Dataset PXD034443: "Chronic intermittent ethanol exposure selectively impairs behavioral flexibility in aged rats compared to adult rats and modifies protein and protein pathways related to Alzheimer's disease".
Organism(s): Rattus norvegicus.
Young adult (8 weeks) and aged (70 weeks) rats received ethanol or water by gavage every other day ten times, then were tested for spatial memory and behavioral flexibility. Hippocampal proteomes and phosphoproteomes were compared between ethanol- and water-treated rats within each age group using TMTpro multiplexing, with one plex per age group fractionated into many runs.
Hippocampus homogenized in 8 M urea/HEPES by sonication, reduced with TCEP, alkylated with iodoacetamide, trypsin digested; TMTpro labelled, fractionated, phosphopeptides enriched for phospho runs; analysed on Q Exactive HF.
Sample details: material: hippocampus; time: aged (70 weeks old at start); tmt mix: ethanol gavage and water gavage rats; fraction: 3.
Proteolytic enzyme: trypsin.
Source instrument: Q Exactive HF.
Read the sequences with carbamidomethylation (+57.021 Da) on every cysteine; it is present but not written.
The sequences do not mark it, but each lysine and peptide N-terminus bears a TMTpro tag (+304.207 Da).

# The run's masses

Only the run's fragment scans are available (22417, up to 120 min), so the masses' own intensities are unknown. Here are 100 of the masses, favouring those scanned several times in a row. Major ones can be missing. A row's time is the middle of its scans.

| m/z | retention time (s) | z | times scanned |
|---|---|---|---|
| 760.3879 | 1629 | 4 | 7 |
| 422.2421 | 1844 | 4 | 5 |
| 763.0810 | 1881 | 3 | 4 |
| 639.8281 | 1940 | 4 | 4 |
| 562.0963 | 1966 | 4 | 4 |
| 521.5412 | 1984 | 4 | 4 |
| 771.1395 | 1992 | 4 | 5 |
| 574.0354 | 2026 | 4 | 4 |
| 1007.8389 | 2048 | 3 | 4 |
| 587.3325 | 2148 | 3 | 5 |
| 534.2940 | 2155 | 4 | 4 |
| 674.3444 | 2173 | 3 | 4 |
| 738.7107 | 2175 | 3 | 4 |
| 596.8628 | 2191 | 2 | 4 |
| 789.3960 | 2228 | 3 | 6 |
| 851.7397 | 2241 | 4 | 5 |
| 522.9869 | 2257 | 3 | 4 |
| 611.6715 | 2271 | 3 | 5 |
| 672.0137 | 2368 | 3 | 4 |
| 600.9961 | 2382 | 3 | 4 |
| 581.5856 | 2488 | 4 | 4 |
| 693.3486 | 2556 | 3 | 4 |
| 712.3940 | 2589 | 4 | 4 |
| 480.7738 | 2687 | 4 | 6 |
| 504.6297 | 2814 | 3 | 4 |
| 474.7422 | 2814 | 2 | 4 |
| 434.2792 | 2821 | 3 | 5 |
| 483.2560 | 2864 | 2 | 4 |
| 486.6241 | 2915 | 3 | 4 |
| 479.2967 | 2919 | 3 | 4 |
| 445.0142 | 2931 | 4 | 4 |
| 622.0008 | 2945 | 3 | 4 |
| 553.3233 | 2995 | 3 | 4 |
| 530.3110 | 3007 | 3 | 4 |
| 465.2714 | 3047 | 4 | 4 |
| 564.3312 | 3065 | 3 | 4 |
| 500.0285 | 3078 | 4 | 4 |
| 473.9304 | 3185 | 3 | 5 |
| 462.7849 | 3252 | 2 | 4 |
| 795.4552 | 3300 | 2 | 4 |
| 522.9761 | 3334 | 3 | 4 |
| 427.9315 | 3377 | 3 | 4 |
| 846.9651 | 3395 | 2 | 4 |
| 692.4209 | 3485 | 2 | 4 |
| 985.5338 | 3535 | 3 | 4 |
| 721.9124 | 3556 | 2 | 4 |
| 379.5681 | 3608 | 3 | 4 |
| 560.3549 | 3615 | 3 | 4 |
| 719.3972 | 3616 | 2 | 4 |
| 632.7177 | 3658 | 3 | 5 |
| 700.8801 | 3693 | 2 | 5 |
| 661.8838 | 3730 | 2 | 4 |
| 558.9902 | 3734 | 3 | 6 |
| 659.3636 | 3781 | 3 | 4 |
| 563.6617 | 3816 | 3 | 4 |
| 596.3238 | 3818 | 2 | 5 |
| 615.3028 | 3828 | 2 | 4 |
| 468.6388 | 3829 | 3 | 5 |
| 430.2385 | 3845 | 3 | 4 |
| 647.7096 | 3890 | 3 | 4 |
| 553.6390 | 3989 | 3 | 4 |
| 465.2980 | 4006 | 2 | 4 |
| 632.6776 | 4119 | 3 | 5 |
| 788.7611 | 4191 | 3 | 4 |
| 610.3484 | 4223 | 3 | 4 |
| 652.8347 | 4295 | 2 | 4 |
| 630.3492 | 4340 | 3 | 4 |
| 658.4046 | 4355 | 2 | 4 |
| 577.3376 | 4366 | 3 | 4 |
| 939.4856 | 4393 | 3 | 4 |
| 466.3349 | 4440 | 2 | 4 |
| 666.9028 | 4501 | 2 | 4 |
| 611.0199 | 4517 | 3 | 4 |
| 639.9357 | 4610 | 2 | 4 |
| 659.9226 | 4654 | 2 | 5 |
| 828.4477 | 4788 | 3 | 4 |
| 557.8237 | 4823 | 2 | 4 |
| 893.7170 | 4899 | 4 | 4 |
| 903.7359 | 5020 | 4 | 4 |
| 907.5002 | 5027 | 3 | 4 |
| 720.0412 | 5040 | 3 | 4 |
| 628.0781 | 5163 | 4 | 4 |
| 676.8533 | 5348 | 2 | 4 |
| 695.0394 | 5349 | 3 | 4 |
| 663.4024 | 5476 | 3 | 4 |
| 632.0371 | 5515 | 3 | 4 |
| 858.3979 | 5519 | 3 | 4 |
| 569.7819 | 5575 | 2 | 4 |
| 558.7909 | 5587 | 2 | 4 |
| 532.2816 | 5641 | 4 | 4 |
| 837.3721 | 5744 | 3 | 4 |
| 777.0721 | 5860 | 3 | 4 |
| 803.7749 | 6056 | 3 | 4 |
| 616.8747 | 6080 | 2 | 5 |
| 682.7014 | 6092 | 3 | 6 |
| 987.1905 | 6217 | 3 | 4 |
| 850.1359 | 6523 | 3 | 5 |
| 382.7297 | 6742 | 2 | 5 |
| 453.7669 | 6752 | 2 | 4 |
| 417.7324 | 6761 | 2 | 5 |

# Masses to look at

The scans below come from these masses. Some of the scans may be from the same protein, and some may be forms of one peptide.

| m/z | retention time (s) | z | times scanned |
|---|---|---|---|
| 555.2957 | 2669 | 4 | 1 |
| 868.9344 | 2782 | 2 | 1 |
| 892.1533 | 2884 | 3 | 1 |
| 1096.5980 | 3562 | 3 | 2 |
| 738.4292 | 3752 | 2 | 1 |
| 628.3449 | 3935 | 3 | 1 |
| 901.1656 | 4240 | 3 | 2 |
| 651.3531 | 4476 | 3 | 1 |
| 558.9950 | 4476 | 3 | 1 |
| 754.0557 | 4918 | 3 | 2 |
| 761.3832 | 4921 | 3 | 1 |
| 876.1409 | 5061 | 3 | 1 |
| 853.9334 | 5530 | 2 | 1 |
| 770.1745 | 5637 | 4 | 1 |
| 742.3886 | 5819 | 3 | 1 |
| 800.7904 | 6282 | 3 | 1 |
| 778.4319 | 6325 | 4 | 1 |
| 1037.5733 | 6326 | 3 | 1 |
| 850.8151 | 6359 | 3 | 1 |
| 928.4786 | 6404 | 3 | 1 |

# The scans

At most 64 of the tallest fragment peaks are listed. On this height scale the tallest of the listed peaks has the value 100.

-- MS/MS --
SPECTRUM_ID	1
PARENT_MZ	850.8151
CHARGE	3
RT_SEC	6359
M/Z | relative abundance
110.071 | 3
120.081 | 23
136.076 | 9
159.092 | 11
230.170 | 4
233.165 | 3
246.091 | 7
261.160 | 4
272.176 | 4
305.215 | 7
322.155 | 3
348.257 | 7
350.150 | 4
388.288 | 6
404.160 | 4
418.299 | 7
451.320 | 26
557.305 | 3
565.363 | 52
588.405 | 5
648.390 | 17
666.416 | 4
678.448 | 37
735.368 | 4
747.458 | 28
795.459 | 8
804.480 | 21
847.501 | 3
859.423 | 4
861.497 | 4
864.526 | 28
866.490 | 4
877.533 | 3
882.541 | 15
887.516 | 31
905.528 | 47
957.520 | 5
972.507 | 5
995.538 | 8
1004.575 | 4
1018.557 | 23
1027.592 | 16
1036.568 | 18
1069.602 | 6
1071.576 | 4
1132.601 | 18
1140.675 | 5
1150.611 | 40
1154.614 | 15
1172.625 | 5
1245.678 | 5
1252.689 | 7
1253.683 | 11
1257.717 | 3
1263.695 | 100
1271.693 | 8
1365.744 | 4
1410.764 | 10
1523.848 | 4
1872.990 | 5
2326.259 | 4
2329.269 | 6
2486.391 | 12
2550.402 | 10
ID: ITEVGTMNLFLYWINK 99%
Source protein: Branched-chain-amino-acid aminotransferase, cytosolic (Bcat1, P54690)
Ions assigned: 120.081 = F immonium, 136.076 = Y immonium, 159.092 = W immonium, 233.165 = LF-CO internal, 246.091 = MN internal, 261.160 = LF internal, 305.215 = tag ion, 322.155 = YW-CO internal, 350.150 = YW internal, 404.160 = GTMN internal, 418.299 = b1, 451.320 = y1, 565.363 = y2, 648.390 = b3, 678.448 = y3, 747.458 = b4, 804.480 = b5, 847.501 = y4-NH3, 864.526 = y4, 877.533 = a6, 887.516 = b6-H2O, 905.528 = b6, 1018.557 = b7-H2O, 1027.592 = y5, 1036.568 = b7, 1132.601 = b8-H2O, 1140.675 = y6, 1150.611 = b8, 1245.678 = b9-H2O, 1263.695 = b9, 1410.764 = b10, 1523.848 = b11, 1872.990 = b13

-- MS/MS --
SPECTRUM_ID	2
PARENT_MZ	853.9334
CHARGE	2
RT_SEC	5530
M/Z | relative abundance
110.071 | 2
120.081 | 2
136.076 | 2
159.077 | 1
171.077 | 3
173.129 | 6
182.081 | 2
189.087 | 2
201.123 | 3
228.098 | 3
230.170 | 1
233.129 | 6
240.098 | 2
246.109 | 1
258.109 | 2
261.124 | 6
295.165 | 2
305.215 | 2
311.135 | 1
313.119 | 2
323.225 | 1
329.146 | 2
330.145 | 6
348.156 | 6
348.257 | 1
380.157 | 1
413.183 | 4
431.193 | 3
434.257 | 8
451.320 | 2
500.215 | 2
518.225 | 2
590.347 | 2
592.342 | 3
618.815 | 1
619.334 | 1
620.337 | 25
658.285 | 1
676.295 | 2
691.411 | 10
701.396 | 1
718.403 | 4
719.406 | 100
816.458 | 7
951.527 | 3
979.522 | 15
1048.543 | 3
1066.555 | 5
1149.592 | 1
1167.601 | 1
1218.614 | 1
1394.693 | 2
ID: EWVPYSTSASLY 99%
Source protein: Branched-chain-amino-acid aminotransferase, cytosolic (Bcat1, P54690)
Ions assigned: 136.076 = Y immonium, 159.077 = SA internal, 171.077 = ST-H2O internal, 173.129 = SL-CO internal, 182.081 = y1, 189.087 = ST internal, 201.123 = SL internal, 228.098 = SAS-H2O internal, 233.129 = PY-CO internal, 246.109 = SAS internal, 261.124 = PY internal, 295.165 = y2, 305.215 = tag ion, 330.145 = PYS-H2O internal, 348.156 = PYS internal, 434.257 = b1, 592.342 = a2, 620.337 = b2, 691.411 = a3, 701.396 = b3-H2O, 719.406 = b3, 816.458 = b4, 951.527 = a5, 979.522 = b5, 1048.543 = b6-H2O, 1066.555 = b6, 1149.592 = b7-H2O, 1167.601 = b7, 1394.693 = b10-H2O

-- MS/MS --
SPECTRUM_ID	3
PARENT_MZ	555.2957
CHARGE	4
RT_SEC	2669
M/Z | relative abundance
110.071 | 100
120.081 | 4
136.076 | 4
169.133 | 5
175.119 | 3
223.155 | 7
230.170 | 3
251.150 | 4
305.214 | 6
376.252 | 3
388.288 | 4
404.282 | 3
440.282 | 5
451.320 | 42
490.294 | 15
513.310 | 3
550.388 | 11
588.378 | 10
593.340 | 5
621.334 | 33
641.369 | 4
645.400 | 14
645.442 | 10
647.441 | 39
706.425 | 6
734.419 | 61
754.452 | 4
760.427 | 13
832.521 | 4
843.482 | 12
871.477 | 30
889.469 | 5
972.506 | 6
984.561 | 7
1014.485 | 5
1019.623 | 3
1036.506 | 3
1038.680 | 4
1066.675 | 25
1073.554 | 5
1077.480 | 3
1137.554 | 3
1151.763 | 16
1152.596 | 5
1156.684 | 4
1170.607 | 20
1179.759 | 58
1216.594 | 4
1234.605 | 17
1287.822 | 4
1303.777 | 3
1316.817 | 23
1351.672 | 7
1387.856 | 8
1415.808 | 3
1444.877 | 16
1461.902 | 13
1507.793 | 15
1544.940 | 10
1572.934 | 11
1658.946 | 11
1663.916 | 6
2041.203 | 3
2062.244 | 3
ID: GQMLHIPTM[Oxidation]EN[Deamidated]GHK 99%
Source protein: Branched-chain-amino-acid aminotransferase, cytosolic (Bcat1, P54690)
Ions assigned: 110.071 = H immonium, 223.155 = LH-CO internal, 251.150 = LH internal, 305.214 = tag ion, 451.320 = y1, 490.294 = b2, 588.378 = y2, 593.340 = a3, 621.334 = b3, 645.400 = y3, 706.425 = a4, 734.419 = b4, 760.427 = y4, 843.482 = a5, 871.477 = b5, 889.469 = y5, 972.506 = y6-CH4SO, 984.561 = b6, 1036.506 = y6, 1073.554 = y7-CH4SO, 1137.554 = y7, 1170.607 = y8-CH4SO, 1216.594 = y8-H2O, 1234.605 = y8

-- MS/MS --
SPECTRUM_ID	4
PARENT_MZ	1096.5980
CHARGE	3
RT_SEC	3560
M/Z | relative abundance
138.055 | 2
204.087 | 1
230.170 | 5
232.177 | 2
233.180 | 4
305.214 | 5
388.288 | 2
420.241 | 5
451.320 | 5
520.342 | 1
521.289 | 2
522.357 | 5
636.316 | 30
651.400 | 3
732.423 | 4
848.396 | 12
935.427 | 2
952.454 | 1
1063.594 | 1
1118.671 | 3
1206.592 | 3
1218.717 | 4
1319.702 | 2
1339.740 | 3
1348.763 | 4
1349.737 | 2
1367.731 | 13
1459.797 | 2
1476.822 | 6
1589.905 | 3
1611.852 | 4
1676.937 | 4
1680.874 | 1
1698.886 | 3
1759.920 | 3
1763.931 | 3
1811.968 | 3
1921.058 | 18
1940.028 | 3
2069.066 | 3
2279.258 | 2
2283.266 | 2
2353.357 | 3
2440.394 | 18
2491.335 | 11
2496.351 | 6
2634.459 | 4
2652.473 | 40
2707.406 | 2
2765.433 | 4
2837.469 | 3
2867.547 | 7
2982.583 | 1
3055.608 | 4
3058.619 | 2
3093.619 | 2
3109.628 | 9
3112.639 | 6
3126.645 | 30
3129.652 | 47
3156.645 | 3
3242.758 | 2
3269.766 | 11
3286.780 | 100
ID: none found

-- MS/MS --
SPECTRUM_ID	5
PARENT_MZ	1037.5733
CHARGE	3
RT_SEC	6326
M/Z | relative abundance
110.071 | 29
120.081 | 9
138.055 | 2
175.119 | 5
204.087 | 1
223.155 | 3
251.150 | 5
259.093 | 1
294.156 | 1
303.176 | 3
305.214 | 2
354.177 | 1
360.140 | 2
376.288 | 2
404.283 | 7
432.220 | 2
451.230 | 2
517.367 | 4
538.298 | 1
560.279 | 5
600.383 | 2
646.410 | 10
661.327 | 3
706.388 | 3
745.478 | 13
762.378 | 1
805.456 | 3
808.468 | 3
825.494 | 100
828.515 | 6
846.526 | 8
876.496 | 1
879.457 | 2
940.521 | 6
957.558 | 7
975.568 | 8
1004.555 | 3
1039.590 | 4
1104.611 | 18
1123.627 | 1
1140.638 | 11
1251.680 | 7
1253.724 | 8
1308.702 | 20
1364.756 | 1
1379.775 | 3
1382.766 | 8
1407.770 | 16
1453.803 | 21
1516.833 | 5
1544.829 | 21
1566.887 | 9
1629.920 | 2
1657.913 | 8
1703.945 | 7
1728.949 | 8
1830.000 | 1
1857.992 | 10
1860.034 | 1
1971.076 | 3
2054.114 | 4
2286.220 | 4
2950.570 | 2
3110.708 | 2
ID: VLEVTEEFGVHLAELTVDPQGALAIR 99%
Source protein: Importin 9 (Ipo9, D4A857)
Ions assigned: 110.071 = H immonium, 120.081 = F immonium, 175.119 = y1, 223.155 = HL-CO internal, 251.150 = HL internal, 259.093 = EE internal, 294.156 = GVH internal, 305.214 = tag ion, 354.177 = PQGA internal, 360.140 = TEE internal, 376.288 = a1, 404.283 = b1, 451.230 = HLAE internal, 517.367 = b2, 538.298 = PQGALA internal, 600.383 = y6, 646.410 = b3, 745.478 = b4, 808.468 = y8-NH3, 825.494 = y8, 828.515 = b5-H2O, 846.526 = b5, 940.521 = y9, 957.558 = b6-H2O, 975.568 = b6, 1039.590 = y10, 1104.611 = b7, 1140.638 = y11, 1251.680 = b8, 1253.724 = y12, 1308.702 = b9, 1364.756 = y13-H2O, 1379.775 = a10, 1382.766 = y13, 1407.770 = b10, 1453.803 = y14, 1516.833 = a11, 1544.829 = b11, 1566.887 = y15, 1629.920 = a12, 1657.913 = b12, 1703.945 = y16, 1728.949 = b13, 1830.000 = a14, 1857.992 = b14, 1860.034 = y18, 1971.076 = b15, 2054.114 = b16-H2O, 2286.220 = b18, 3110.708 = precursor

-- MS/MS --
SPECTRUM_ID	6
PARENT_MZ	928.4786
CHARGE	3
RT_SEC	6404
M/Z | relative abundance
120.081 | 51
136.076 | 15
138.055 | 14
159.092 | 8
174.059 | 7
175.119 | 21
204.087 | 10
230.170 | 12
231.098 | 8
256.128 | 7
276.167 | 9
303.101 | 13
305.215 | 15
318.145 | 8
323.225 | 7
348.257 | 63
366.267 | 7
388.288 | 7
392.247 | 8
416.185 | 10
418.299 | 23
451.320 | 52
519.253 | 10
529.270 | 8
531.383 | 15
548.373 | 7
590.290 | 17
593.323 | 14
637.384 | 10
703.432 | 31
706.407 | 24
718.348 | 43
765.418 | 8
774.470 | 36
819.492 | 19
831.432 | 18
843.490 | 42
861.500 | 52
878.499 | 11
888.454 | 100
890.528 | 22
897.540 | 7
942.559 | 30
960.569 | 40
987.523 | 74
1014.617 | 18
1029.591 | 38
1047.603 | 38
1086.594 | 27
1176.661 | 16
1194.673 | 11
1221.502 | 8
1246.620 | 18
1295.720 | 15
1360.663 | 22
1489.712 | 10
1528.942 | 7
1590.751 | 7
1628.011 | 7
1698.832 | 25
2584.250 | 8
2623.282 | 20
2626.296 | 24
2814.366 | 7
ID: no reliable match

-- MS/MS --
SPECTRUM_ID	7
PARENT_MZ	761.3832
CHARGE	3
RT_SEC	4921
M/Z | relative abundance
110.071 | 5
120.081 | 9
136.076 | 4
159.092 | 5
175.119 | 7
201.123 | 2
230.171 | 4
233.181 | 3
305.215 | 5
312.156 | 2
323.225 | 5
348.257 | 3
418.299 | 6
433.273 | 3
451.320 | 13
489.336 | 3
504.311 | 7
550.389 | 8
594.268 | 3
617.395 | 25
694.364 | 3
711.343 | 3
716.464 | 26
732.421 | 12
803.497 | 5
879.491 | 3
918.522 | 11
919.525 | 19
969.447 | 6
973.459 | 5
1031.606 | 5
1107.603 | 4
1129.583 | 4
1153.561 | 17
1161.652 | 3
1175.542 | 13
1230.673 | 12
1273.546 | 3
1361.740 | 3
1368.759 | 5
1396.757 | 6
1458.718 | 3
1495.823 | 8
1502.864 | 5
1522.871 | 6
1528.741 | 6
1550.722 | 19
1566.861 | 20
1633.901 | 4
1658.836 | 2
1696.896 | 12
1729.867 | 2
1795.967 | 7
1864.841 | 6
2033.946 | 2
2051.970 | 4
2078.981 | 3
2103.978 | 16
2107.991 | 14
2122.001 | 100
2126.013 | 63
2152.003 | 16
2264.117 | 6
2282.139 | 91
ID: LAQDFLDSQNLSAYNTR with a sodium ion in place of a proton (+21.982 Da); the site is not settled 90%
Source protein: Dipeptidyl peptidase 3 (Dpp3, O55096)
Ions assigned: 120.081 = F immonium, 136.076 = Y immonium, 175.119 = y1, 305.215 = tag ion, 418.299 = b1, 489.336 = b2, 617.395 = b3, 711.343 = y6, 732.421 = b4, 879.491 = b5, 1129.583 = b7, 1153.561 = y10, 1273.546 = y11-NH3, 1458.718 = b10, 1550.722 = y13, 1658.836 = b12, 1729.867 = b13, 1864.841 = y16, 2282.139 = precursor

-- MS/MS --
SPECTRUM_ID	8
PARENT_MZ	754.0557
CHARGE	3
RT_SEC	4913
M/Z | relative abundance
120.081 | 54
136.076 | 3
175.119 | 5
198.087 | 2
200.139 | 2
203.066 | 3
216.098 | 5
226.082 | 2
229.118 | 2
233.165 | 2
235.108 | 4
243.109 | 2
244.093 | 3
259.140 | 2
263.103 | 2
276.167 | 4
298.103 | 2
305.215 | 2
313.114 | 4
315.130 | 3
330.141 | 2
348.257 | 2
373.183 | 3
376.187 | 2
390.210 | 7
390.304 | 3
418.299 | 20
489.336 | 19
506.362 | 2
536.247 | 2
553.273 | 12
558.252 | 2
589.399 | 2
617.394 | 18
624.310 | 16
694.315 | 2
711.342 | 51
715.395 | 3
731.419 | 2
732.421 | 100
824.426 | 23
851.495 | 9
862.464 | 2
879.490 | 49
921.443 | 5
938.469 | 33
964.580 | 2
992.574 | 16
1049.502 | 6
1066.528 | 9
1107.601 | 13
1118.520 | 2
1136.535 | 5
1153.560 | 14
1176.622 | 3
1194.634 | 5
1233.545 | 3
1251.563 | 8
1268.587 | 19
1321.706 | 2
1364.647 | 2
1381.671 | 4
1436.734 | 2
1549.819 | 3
Relative to scan 7, the neutral mass is about 21.98 Da lighter. Shared peaks include scan 7's b1, b2, b3, b4, b5, y1, y6 and y10. Shifted by that mass: that scan's b7 to 1107.601, b10 to 1436.734.
ID: LAQDFLDSQNLSAYNTR 99%
Source protein: Dipeptidyl peptidase 3 (Dpp3, O55096)
Ions assigned: 120.081 = F immonium, 136.076 = Y immonium, 175.119 = y1, 198.087 = SQ-H2O internal, 203.066 = DS internal, 216.098 = SQ internal, 229.118 = LD internal, 235.108 = AY internal, 243.109 = QN internal, 244.093 = QD internal, 259.140 = y2-NH3, 263.103 = DF internal, 276.167 = y2, 305.215 = tag ion, 315.130 = AQD internal, 330.141 = SQN internal, 373.183 = y3-NH3, 376.187 = DFL internal, 390.210 = y3, 390.304 = a1, 418.299 = b1, 489.336 = b2, 536.247 = y4-NH3, 553.273 = y4, 589.399 = a3, 617.394 = b3, 624.310 = y5, 694.315 = y6-NH3, 711.342 = y6, 715.395 = b4-NH3, 732.421 = b4, 824.426 = y7, 851.495 = a5, 862.464 = b5-NH3, 879.490 = b5, 921.443 = y8-NH3, 938.469 = y8, 964.580 = a6, 992.574 = b6, 1049.502 = y9-NH3, 1066.528 = y9, 1107.601 = b7, 1136.535 = y10-NH3, 1153.560 = y10, 1176.622 = b8-H2O, 1194.634 = b8, 1251.563 = y11-NH3, 1268.587 = y11, 1364.647 = y12-NH3, 1381.671 = y12, 1436.734 = b10, 1549.819 = b11

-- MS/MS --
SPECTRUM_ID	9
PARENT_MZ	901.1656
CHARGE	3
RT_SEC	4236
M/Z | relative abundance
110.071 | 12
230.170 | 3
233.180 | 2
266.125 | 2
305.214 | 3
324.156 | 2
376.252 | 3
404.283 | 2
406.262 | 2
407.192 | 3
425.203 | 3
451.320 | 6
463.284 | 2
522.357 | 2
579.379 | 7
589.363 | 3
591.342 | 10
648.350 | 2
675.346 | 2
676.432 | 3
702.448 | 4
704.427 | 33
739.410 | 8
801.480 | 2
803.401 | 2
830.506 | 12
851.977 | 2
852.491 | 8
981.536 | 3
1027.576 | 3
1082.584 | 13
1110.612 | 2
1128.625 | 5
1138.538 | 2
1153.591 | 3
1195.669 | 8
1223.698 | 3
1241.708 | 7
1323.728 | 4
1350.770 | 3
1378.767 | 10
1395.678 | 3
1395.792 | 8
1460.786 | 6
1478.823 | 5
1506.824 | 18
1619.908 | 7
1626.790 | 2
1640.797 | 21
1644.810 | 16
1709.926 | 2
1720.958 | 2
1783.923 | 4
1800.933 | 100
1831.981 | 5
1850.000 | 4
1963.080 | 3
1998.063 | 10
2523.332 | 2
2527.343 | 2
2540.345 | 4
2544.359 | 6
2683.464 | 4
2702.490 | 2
ID: ASQLPPETLHQITELCGAK 99%
Source protein: Similar to RalBP1 associated Eps domain containing protein 2 (RalBP1-interacting protein 2) (Predicted) (Reps2, A6K2P2)
Ions assigned: 110.071 = H immonium, 266.125 = HQ internal, 305.214 = tag ion, 324.156 = PPE internal, 376.252 = b1, 425.203 = PPET internal, 451.320 = y1, 463.284 = b2, 522.357 = y2, 579.379 = y3, 591.342 = b3, 675.346 = PPETLH internal, 676.432 = a4, 704.427 = b4, 739.410 = y4, 801.480 = b5, 851.977 = b13-H2O^2+, 852.491 = y5, 981.536 = y6, 1027.576 = b7, 1082.584 = y7, 1110.612 = b8-H2O, 1128.625 = b8, 1195.669 = y8, 1223.698 = b9-H2O, 1241.708 = b9, 1323.728 = y9, 1350.770 = a10, 1378.767 = b10, 1460.786 = y10, 1478.823 = a11, 1506.824 = b11, 1619.908 = b12, 1720.958 = b13, 1831.981 = b14-H2O, 1850.000 = b14, 1963.080 = b15, 1998.063 = y15

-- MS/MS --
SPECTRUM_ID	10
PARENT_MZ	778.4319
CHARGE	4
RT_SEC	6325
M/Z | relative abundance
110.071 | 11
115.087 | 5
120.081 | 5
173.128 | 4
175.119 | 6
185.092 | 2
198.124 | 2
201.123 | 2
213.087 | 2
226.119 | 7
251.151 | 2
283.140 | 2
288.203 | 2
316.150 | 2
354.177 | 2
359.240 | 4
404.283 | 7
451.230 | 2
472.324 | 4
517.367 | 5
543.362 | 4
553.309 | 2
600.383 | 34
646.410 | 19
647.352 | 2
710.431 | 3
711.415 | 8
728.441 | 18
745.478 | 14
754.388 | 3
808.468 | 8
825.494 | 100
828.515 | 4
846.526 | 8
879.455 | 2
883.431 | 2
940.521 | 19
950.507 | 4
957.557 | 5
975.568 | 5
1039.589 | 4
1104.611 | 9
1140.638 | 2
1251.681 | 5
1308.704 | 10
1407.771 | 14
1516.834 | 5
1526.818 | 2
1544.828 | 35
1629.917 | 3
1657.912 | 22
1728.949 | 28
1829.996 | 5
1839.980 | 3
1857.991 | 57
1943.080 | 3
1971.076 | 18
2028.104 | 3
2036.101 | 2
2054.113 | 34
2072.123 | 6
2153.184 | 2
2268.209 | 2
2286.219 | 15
Same neutral mass as scan 5, at another charge and at about the same time. The peaks in common include that scan's b15, b18, y1, y6, y8, y9, y10 and y11.
ID: VLEVTEEFGVHLAELTVDPQGALAIR 99%
Source protein: Importin 9 (Ipo9, D4A857)
Ions assigned: 110.071 = H immonium, 120.081 = F immonium, 173.128 = VT-CO internal, 175.119 = y1, 185.092 = DP-CO internal, 198.124 = PQ-CO internal, 201.123 = VT internal, 213.087 = DP internal, 226.119 = PQ internal, 251.151 = HL internal, 283.140 = PQG internal, 288.203 = y2, 316.150 = TVD internal, 354.177 = PQGA internal, 359.240 = y3, 404.283 = b1, 451.230 = HLAE internal, 472.324 = y4, 517.367 = b2, 543.362 = y5, 600.383 = y6, 646.410 = b3, 711.415 = y7-NH3, 728.441 = y7, 745.478 = b4, 808.468 = y8-NH3, 825.494 = y8, 828.515 = b5-H2O, 846.526 = b5, 940.521 = y9, 957.557 = b6-H2O, 975.568 = b6, 1039.589 = y10, 1104.611 = b7, 1140.638 = y11, 1251.681 = b8, 1308.704 = b9, 1407.771 = b10, 1516.834 = a11, 1526.818 = b11-H2O, 1544.828 = b11, 1629.917 = a12, 1657.912 = b12, 1728.949 = b13, 1829.996 = a14, 1839.980 = b14-H2O, 1857.991 = b14, 1943.080 = a15, 1971.076 = b15, 2054.113 = b16-H2O, 2072.123 = b16, 2153.184 = b17-H2O, 2268.209 = b18-H2O, 2286.219 = b18

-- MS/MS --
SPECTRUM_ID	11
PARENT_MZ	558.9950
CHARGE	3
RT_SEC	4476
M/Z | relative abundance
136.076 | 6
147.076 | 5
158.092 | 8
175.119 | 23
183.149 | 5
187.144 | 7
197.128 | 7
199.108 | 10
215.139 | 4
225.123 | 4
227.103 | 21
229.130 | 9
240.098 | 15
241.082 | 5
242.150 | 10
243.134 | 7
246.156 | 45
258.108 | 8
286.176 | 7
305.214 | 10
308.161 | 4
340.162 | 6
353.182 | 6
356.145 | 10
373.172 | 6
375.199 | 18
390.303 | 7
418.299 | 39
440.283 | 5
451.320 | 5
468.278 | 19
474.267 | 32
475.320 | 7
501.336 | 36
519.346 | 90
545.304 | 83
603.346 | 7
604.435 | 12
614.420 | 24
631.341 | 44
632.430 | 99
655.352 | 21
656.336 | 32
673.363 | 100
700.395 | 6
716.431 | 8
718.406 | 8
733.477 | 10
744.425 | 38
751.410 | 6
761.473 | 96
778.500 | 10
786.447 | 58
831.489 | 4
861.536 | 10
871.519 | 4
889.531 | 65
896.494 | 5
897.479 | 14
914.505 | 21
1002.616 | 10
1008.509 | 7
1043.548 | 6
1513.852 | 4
ID: LTLEQLQAVEAR 99%
Source protein: U8 snoRNA-decapping enzyme (Nudt16, G3V7P6)
Ions assigned: 158.092 = y1-NH3, 175.119 = y1, 187.144 = TL-CO internal, 197.128 = TL-H2O internal, 215.139 = TL internal, 225.123 = LE-H2O internal, 229.130 = y2-NH3, 240.098 = EQ-H2O internal, 242.150 = QL internal, 243.134 = LE internal, 246.156 = y2, 258.108 = EQ internal, 305.214 = tag ion, 375.199 = y3, 390.303 = a1, 418.299 = b1, 474.267 = y4, 501.336 = b2-H2O, 519.346 = b2, 545.304 = y5, 604.435 = a3, 614.420 = b3-H2O, 632.430 = b3, 655.352 = y6-H2O, 656.336 = y6-NH3, 673.363 = y6, 733.477 = a4, 761.473 = b4, 786.447 = y7, 861.536 = a5, 871.519 = b5-H2O, 889.531 = b5, 896.494 = y8-H2O, 897.479 = y8-NH3, 914.505 = y8, 1002.616 = b6, 1043.548 = y9

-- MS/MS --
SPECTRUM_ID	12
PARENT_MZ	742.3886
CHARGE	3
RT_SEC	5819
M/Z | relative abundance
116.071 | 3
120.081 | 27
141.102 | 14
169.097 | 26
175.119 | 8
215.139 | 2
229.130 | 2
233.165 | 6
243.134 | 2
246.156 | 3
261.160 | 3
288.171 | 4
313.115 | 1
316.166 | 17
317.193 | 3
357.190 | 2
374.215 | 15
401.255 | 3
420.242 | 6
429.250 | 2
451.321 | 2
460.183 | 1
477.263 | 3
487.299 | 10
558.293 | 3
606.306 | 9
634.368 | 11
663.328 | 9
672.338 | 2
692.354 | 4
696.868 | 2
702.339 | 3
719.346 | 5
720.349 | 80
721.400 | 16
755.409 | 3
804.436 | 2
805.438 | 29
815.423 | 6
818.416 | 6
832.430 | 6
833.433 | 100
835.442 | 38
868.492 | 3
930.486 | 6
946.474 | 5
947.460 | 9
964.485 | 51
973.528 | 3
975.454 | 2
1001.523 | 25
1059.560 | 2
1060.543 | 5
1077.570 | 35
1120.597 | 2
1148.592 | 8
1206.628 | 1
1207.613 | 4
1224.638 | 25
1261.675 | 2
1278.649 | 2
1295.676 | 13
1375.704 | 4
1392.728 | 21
ID: DGEGGLPAFLENSFIGAAR 99%
Source protein: U8 snoRNA-decapping enzyme (Nudt16, G3V7P6)
Ions assigned: 120.081 = F immonium, 141.102 = PA-CO internal, 169.097 = PA internal, 175.119 = y1, 215.139 = LE-CO internal, 229.130 = y2-NH3, 233.165 = FL-CO internal, 243.134 = LE internal, 246.156 = y2, 261.160 = FL internal, 316.166 = PAF internal, 317.193 = y3, 357.190 = y4-NH3, 374.215 = y4, 420.242 = b1, 429.250 = LPAF internal, 477.263 = b2, 487.299 = y5, 558.293 = PAFLE internal, 606.306 = b3, 634.368 = y6, 663.328 = b4, 672.338 = PAFLEN internal, 692.354 = a5, 696.868 = y13^2+, 702.339 = b5-H2O, 720.349 = b5, 721.400 = y7, 805.438 = a6, 815.423 = b6-H2O, 818.416 = y8-NH3, 833.433 = b6, 835.442 = y8, 930.486 = b7, 946.474 = y9-H2O, 947.460 = y9-NH3, 964.485 = y9, 973.528 = a8, 1001.523 = b8, 1059.560 = y10-H2O, 1060.543 = y10-NH3, 1077.570 = y10, 1120.597 = a9, 1148.592 = b9, 1206.628 = y11-H2O, 1207.613 = y11-NH3, 1224.638 = y11, 1261.675 = b10, 1278.649 = y12-NH3, 1295.676 = y12, 1375.704 = y13-NH3, 1392.728 = y13

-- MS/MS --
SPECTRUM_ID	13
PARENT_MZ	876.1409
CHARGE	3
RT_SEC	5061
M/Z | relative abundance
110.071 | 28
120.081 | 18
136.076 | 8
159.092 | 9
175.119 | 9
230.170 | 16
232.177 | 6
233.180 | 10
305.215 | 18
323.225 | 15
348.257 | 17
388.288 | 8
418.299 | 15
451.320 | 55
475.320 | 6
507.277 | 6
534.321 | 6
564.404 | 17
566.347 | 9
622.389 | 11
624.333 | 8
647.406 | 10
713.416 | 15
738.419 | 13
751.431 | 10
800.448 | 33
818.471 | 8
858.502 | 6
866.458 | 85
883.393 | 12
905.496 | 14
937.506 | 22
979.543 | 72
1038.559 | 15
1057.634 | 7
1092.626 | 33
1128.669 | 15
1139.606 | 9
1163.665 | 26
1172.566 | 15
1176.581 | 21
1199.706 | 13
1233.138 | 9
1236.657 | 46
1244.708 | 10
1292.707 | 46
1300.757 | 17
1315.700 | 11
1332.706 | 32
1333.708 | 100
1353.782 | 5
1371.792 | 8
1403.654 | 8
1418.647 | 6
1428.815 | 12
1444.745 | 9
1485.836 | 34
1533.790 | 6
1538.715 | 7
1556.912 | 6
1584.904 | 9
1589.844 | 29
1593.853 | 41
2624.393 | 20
ID: unidentified

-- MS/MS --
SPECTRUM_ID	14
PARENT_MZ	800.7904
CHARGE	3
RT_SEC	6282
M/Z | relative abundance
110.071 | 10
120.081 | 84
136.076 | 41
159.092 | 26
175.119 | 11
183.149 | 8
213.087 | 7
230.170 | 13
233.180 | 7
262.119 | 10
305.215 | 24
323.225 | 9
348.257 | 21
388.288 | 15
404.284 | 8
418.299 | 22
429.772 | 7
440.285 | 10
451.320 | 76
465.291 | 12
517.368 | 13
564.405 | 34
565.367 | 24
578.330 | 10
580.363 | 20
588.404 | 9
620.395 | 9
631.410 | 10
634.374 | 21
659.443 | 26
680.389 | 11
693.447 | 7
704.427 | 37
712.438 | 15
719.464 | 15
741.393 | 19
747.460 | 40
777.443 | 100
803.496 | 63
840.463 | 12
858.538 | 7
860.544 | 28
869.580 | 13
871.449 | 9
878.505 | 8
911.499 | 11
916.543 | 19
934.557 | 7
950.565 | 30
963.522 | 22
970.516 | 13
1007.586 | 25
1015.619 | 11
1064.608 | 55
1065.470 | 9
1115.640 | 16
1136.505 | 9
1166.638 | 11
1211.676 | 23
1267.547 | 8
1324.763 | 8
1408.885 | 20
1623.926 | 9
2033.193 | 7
ID: GLTQVFGGFLLWPDNK 98%
Source protein: Dihydroxyacetone phosphate acyltransferase (Gnpat, Q9ES71)
Ions assigned: 120.081 = F immonium, 159.092 = W immonium, 213.087 = PD internal, 262.119 = FGG internal, 305.215 = tag ion, 451.320 = y1, 565.367 = y2, 680.389 = y3, 704.427 = b4, 777.443 = y4, 803.496 = b5, 840.463 = y12-NH3^2+, 950.565 = b6, 963.522 = y5, 1007.586 = b7, 1064.608 = b8, 1211.676 = b9, 1324.763 = b10, 1623.926 = b12

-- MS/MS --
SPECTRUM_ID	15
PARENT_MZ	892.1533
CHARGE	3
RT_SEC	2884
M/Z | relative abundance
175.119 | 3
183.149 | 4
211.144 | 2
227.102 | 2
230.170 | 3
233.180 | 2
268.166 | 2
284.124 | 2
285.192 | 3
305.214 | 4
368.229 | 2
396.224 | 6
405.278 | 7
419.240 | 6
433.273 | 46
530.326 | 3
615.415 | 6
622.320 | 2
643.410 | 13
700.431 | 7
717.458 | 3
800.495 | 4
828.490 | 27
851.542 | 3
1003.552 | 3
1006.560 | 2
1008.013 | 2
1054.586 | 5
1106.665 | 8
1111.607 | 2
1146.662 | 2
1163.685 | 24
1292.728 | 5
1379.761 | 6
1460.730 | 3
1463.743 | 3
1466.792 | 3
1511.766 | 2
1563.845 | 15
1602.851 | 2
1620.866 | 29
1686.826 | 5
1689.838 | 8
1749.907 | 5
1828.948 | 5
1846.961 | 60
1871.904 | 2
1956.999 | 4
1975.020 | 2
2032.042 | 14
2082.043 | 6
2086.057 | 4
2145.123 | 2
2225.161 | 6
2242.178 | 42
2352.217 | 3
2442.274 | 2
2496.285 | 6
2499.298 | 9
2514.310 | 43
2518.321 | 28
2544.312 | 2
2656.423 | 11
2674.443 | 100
ID: QPIGQPEGPSSEGPGTKPFR 99%
Source protein: Similar to RalBP1 associated Eps domain containing protein 2 (RalBP1-interacting protein 2) (Predicted) (Reps2, A6K2P2)
Ions assigned: 175.119 = y1, 183.149 = PI-CO internal, 211.144 = PI internal, 227.102 = PE internal, 268.166 = PIG internal, 284.124 = PEG internal, 305.214 = tag ion, 396.224 = PIGQ internal, 405.278 = a1, 419.240 = y3, 433.273 = b1, 530.326 = b2, 615.415 = a3, 622.320 = PIGQPE internal, 643.410 = b3, 700.431 = b4, 800.495 = a5, 828.490 = b5, 851.542 = y4, 1008.013 = y17-NH3^2+, 1054.586 = b7, 1106.665 = y7, 1111.607 = b8, 1146.662 = y8-NH3, 1163.685 = y8, 1292.728 = y9, 1379.761 = y10, 1466.792 = y11, 1511.766 = b12, 1563.845 = y12, 1602.851 = y13-H2O, 1620.866 = y13, 1749.907 = y14, 1828.948 = y15-H2O, 1846.961 = y15, 1956.999 = y16-H2O, 1975.020 = y16, 2032.042 = y17, 2145.123 = y18, 2225.161 = y19-NH3, 2242.178 = y19, 2674.443 = precursor

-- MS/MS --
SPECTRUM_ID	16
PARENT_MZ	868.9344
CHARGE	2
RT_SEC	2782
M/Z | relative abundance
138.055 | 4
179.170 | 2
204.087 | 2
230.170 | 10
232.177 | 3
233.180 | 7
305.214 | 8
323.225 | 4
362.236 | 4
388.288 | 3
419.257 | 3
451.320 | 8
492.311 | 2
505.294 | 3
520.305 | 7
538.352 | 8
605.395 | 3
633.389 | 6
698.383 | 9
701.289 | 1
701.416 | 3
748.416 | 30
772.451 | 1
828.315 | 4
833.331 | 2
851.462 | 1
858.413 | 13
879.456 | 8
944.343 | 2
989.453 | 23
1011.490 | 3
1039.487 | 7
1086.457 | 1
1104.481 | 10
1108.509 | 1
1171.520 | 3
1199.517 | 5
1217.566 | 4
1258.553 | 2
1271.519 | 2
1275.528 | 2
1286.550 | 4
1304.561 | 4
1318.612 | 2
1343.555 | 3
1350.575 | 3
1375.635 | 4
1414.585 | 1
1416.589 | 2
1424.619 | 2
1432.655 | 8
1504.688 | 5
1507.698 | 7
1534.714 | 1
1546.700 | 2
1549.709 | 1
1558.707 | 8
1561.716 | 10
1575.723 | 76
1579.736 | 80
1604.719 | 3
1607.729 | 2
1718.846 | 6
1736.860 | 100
ID: GGTLDMCCSK 99%
Source protein: protein-tyrosine-phosphatase (Ptpn5, A0A0G2QC31)
Ions assigned: 305.214 = tag ion, 362.236 = b1, 419.257 = b2, 451.320 = y1, 492.311 = a3, 520.305 = b3, 538.352 = y2, 605.395 = a4, 633.389 = b4, 698.383 = y3, 748.416 = b5, 851.462 = a6, 858.413 = y4, 879.456 = b6, 989.453 = y5, 1011.490 = a7, 1039.487 = b7, 1104.481 = y6, 1171.520 = a8, 1199.517 = b8, 1217.566 = y7, 1258.553 = a9, 1286.550 = b9, 1318.612 = y8, 1375.635 = y9, 1736.860 = precursor

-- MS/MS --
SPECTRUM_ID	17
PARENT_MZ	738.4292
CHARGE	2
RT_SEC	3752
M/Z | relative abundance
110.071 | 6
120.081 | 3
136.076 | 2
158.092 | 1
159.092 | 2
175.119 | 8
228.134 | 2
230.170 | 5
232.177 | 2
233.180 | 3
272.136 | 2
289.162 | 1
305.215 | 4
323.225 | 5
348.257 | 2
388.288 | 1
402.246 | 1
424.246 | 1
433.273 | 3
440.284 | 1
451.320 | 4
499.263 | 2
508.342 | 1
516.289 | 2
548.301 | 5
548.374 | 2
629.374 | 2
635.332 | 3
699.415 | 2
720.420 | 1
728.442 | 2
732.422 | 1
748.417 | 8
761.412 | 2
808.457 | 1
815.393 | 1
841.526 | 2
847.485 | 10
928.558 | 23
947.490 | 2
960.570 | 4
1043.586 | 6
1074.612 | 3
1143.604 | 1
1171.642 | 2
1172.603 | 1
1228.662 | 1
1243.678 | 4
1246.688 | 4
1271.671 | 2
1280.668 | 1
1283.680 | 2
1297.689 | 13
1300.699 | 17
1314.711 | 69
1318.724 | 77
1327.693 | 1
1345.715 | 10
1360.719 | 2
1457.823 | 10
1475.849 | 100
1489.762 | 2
ID: QDSLVINLNR 99%
Source protein: FACT complex subunit (Supt16h, D4A4J0)
Ions assigned: 158.092 = y1-NH3, 175.119 = y1, 272.136 = y2-NH3, 289.162 = y2, 305.215 = tag ion, 402.246 = y3, 433.273 = b1, 499.263 = y4-NH3, 516.289 = y4, 548.301 = b2, 629.374 = y5, 635.332 = b3, 720.420 = a4, 728.442 = y6, 748.417 = b4, 841.526 = y7, 847.485 = b5, 928.558 = y8, 960.570 = b6, 1043.586 = y9, 1074.612 = b7, 1475.849 = precursor

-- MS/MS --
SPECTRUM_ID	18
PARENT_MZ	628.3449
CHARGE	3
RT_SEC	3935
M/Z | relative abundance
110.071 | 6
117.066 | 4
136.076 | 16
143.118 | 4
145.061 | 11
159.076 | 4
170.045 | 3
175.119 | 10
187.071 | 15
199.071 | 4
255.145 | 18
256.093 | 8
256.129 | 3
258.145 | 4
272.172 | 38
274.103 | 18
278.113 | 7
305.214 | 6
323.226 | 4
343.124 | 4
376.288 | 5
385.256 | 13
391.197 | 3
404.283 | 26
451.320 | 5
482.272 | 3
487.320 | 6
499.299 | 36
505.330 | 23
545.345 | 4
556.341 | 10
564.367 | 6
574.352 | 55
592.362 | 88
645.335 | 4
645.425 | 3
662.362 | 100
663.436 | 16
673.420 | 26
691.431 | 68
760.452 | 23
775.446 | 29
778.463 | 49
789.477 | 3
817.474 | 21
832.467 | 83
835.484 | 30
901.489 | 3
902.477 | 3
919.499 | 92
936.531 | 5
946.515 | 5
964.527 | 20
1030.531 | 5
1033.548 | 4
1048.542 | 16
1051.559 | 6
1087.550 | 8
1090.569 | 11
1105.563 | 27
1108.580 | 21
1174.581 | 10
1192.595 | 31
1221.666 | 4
ID: VTSVSGESGLYNLPR 99%
Source protein: GRB2-associated binding protein 1 (Gab1, A0ABK0M2Z7)
Ions assigned: 117.066 = SG-CO internal, 136.076 = Y immonium, 145.061 = SG internal, 159.076 = GE-CO internal, 175.119 = y1, 187.071 = GE internal, 255.145 = y2-NH3, 256.093 = SGE-H2O internal, 258.145 = SGL internal, 272.172 = y2, 274.103 = SGE internal, 278.113 = YN internal, 305.214 = tag ion, 376.288 = a1, 385.256 = y3, 391.197 = LYN internal, 404.283 = b1, 482.272 = y4-NH3, 487.320 = b2-H2O, 499.299 = y4, 505.330 = b2, 564.367 = a3, 574.352 = b3-H2O, 592.362 = b3, 645.335 = y5-NH3, 662.362 = y5, 663.436 = a4, 673.420 = b4-H2O, 691.431 = b4, 760.452 = b5-H2O, 775.446 = y6, 778.463 = b5, 817.474 = b6-H2O, 832.467 = y7, 835.484 = b6, 901.489 = y8-H2O, 902.477 = y8-NH3, 919.499 = y8, 936.531 = a7, 946.515 = b7-H2O, 964.527 = b7, 1030.531 = y9-H2O, 1033.548 = b8-H2O, 1048.542 = y9, 1051.559 = b8, 1087.550 = y10-H2O, 1090.569 = b9-H2O, 1105.563 = y10, 1108.580 = b9, 1174.581 = y11-H2O, 1192.595 = y11, 1221.666 = b10

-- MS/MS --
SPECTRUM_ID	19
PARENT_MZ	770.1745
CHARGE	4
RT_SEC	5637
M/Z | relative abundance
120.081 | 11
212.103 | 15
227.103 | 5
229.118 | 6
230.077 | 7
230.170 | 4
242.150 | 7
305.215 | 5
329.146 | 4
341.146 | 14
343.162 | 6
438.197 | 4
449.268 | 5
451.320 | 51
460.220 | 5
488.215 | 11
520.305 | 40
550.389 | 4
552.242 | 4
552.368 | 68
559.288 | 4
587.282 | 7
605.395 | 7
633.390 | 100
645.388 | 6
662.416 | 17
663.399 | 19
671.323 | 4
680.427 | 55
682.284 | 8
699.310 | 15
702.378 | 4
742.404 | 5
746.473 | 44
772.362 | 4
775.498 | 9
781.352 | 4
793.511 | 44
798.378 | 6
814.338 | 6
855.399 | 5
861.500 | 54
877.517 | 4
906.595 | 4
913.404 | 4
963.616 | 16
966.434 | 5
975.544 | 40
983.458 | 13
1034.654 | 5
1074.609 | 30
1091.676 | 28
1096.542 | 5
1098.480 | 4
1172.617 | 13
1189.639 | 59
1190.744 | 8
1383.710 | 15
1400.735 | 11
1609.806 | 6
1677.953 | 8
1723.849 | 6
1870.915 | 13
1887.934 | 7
ID: GSALLDNVDPNPENFVGAGIIQTK 99%
Source protein: AP-2 complex subunit alpha (Ap2a1, D3ZUY8)
Ions assigned: 120.081 = F immonium, 212.103 = PN internal, 227.103 = PE internal, 229.118 = LD internal, 230.077 = DN internal, 242.150 = IQ internal, 305.215 = tag ion, 329.146 = DNV internal, 341.146 = NPE internal, 343.162 = LDN internal, 438.197 = PNPE internal, 449.268 = b2, 451.320 = y1, 488.215 = PENF internal, 520.305 = b3, 552.242 = PNPEN internal, 552.368 = y2, 587.282 = PENFV internal, 605.395 = a4, 633.390 = b4, 662.416 = y3-H2O, 663.399 = y3-NH3, 680.427 = y3, 699.310 = PNPENF internal, 746.473 = b5, 775.498 = y4-H2O, 793.511 = y4, 861.500 = b6, 906.595 = y5, 963.616 = y6, 975.544 = b7, 1034.654 = y7, 1074.609 = b8, 1091.676 = y8, 1172.617 = b9-NH3, 1189.639 = b9, 1190.744 = y9, 1383.710 = b11-NH3, 1400.735 = b11, 1609.806 = b13-NH3, 1677.953 = y13, 1723.849 = b14-NH3, 1870.915 = b15-NH3, 1887.934 = b15

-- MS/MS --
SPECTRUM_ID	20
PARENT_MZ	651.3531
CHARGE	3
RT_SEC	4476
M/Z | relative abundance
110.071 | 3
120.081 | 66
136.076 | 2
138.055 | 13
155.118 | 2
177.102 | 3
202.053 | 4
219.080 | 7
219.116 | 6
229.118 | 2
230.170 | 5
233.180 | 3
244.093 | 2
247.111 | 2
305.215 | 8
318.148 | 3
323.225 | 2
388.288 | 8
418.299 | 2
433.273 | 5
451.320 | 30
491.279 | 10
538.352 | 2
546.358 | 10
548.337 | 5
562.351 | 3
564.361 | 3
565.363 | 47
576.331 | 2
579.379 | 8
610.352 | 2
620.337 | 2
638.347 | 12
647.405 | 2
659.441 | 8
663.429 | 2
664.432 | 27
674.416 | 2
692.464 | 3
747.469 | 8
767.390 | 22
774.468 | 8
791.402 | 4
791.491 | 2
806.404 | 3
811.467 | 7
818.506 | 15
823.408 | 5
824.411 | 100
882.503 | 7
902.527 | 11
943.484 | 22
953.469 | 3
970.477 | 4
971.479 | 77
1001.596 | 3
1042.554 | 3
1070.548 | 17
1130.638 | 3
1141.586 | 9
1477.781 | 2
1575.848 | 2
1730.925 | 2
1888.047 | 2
ID: GEFEGFVAM[Oxidation]VNK 99%
Source protein: Dipeptidyl peptidase 3 (Dpp3, O55096)
Ions assigned: 120.081 = F immonium, 219.080 = AM[Oxidation] internal, 219.116 = M[Oxidation]V-CO internal, 247.111 = M[Oxidation]V internal, 305.215 = tag ion, 318.148 = VAM[Oxidation] internal, 451.320 = y1, 491.279 = b2, 548.337 = y2-NH3, 565.363 = y2, 610.352 = a3, 620.337 = b3-H2O, 638.347 = b3, 647.405 = y3-NH3, 664.432 = y3, 747.469 = y4-CH4SO, 767.390 = b4, 806.404 = b5-H2O, 811.467 = y4, 818.506 = y5-CH4SO, 824.411 = b5, 882.503 = y5, 943.484 = a6, 953.469 = b6-H2O, 971.479 = b6, 1042.554 = a7, 1070.548 = b7, 1141.586 = b8

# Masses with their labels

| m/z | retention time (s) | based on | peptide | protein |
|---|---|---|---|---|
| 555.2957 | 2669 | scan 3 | GQMLHIPTM[Oxidation]EN[Deamidated]GHK | Bcat1 |
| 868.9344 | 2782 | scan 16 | GGTLDMCCSK | Ptpn5 |
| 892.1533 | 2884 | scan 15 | QPIGQPEGPSSEGPGTKPFR | Reps2 |
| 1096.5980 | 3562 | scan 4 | unknown | - |
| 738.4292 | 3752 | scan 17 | QDSLVINLNR | Supt16h |
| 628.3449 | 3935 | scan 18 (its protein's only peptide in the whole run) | VTSVSGESGLYNLPR | Gab1 (rests on one peptide) |
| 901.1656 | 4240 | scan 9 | ASQLPPETLHQITELCGAK | Reps2 |
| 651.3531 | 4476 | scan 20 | GEFEGFVAM[Oxidation]VNK | Dpp3 |
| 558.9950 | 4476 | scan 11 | LTLEQLQAVEAR | Nudt16 |
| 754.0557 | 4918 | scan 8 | LAQDFLDSQNLSAYNTR | Dpp3 |
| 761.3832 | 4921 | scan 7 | LAQDFLDSQNLSAYNTR + a sodium ion in place of a proton (+21.982 Da) (site open) | Dpp3 |
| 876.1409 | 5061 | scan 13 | unknown | - |
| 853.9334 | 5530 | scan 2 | EWVPYSTSASLY | Bcat1 |
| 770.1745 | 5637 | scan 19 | GSALLDNVDPNPENFVGAGIIQTK | Ap2a1 |
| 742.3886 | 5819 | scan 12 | DGEGGLPAFLENSFIGAAR | Nudt16 |
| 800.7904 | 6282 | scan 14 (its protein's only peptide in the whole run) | GLTQVFGGFLLWPDNK | Gnpat (rests on one peptide) |
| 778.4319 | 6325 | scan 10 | VLEVTEEFGVHLAELTVDPQGALAIR | Ipo9 |
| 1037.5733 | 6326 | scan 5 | VLEVTEEFGVHLAELTVDPQGALAIR | Ipo9 |
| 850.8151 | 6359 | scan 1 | ITEVGTMNLFLYWINK | Bcat1 |
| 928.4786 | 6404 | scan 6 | unknown | - |

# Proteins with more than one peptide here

- Scans 1, 2 and 3: 3 peptides of Branched-chain-amino-acid aminotransferase, cytosolic (Bcat1, P54690). These scans cover residues 175-186, 280-295 and 372-385 of its 411 residues.
- Scans 7, 8 and 20: 2 peptides of Dipeptidyl peptidase 3 (Dpp3, O55096). These scans cover residues 183-199 and 326-337 of its 738 residues.
- Scans 9 and 15: 2 peptides of Similar to RalBP1 associated Eps domain containing protein 2 (RalBP1-interacting protein 2) (Predicted) (Reps2, A6K2P2). These scans cover residues 68-86 and 218-237 of its 649 residues.
- Scans 11 and 12: 2 peptides of U8 snoRNA-decapping enzyme (Nudt16, G3V7P6). These scans cover residues 138-149 and 173-191 of its 218 residues.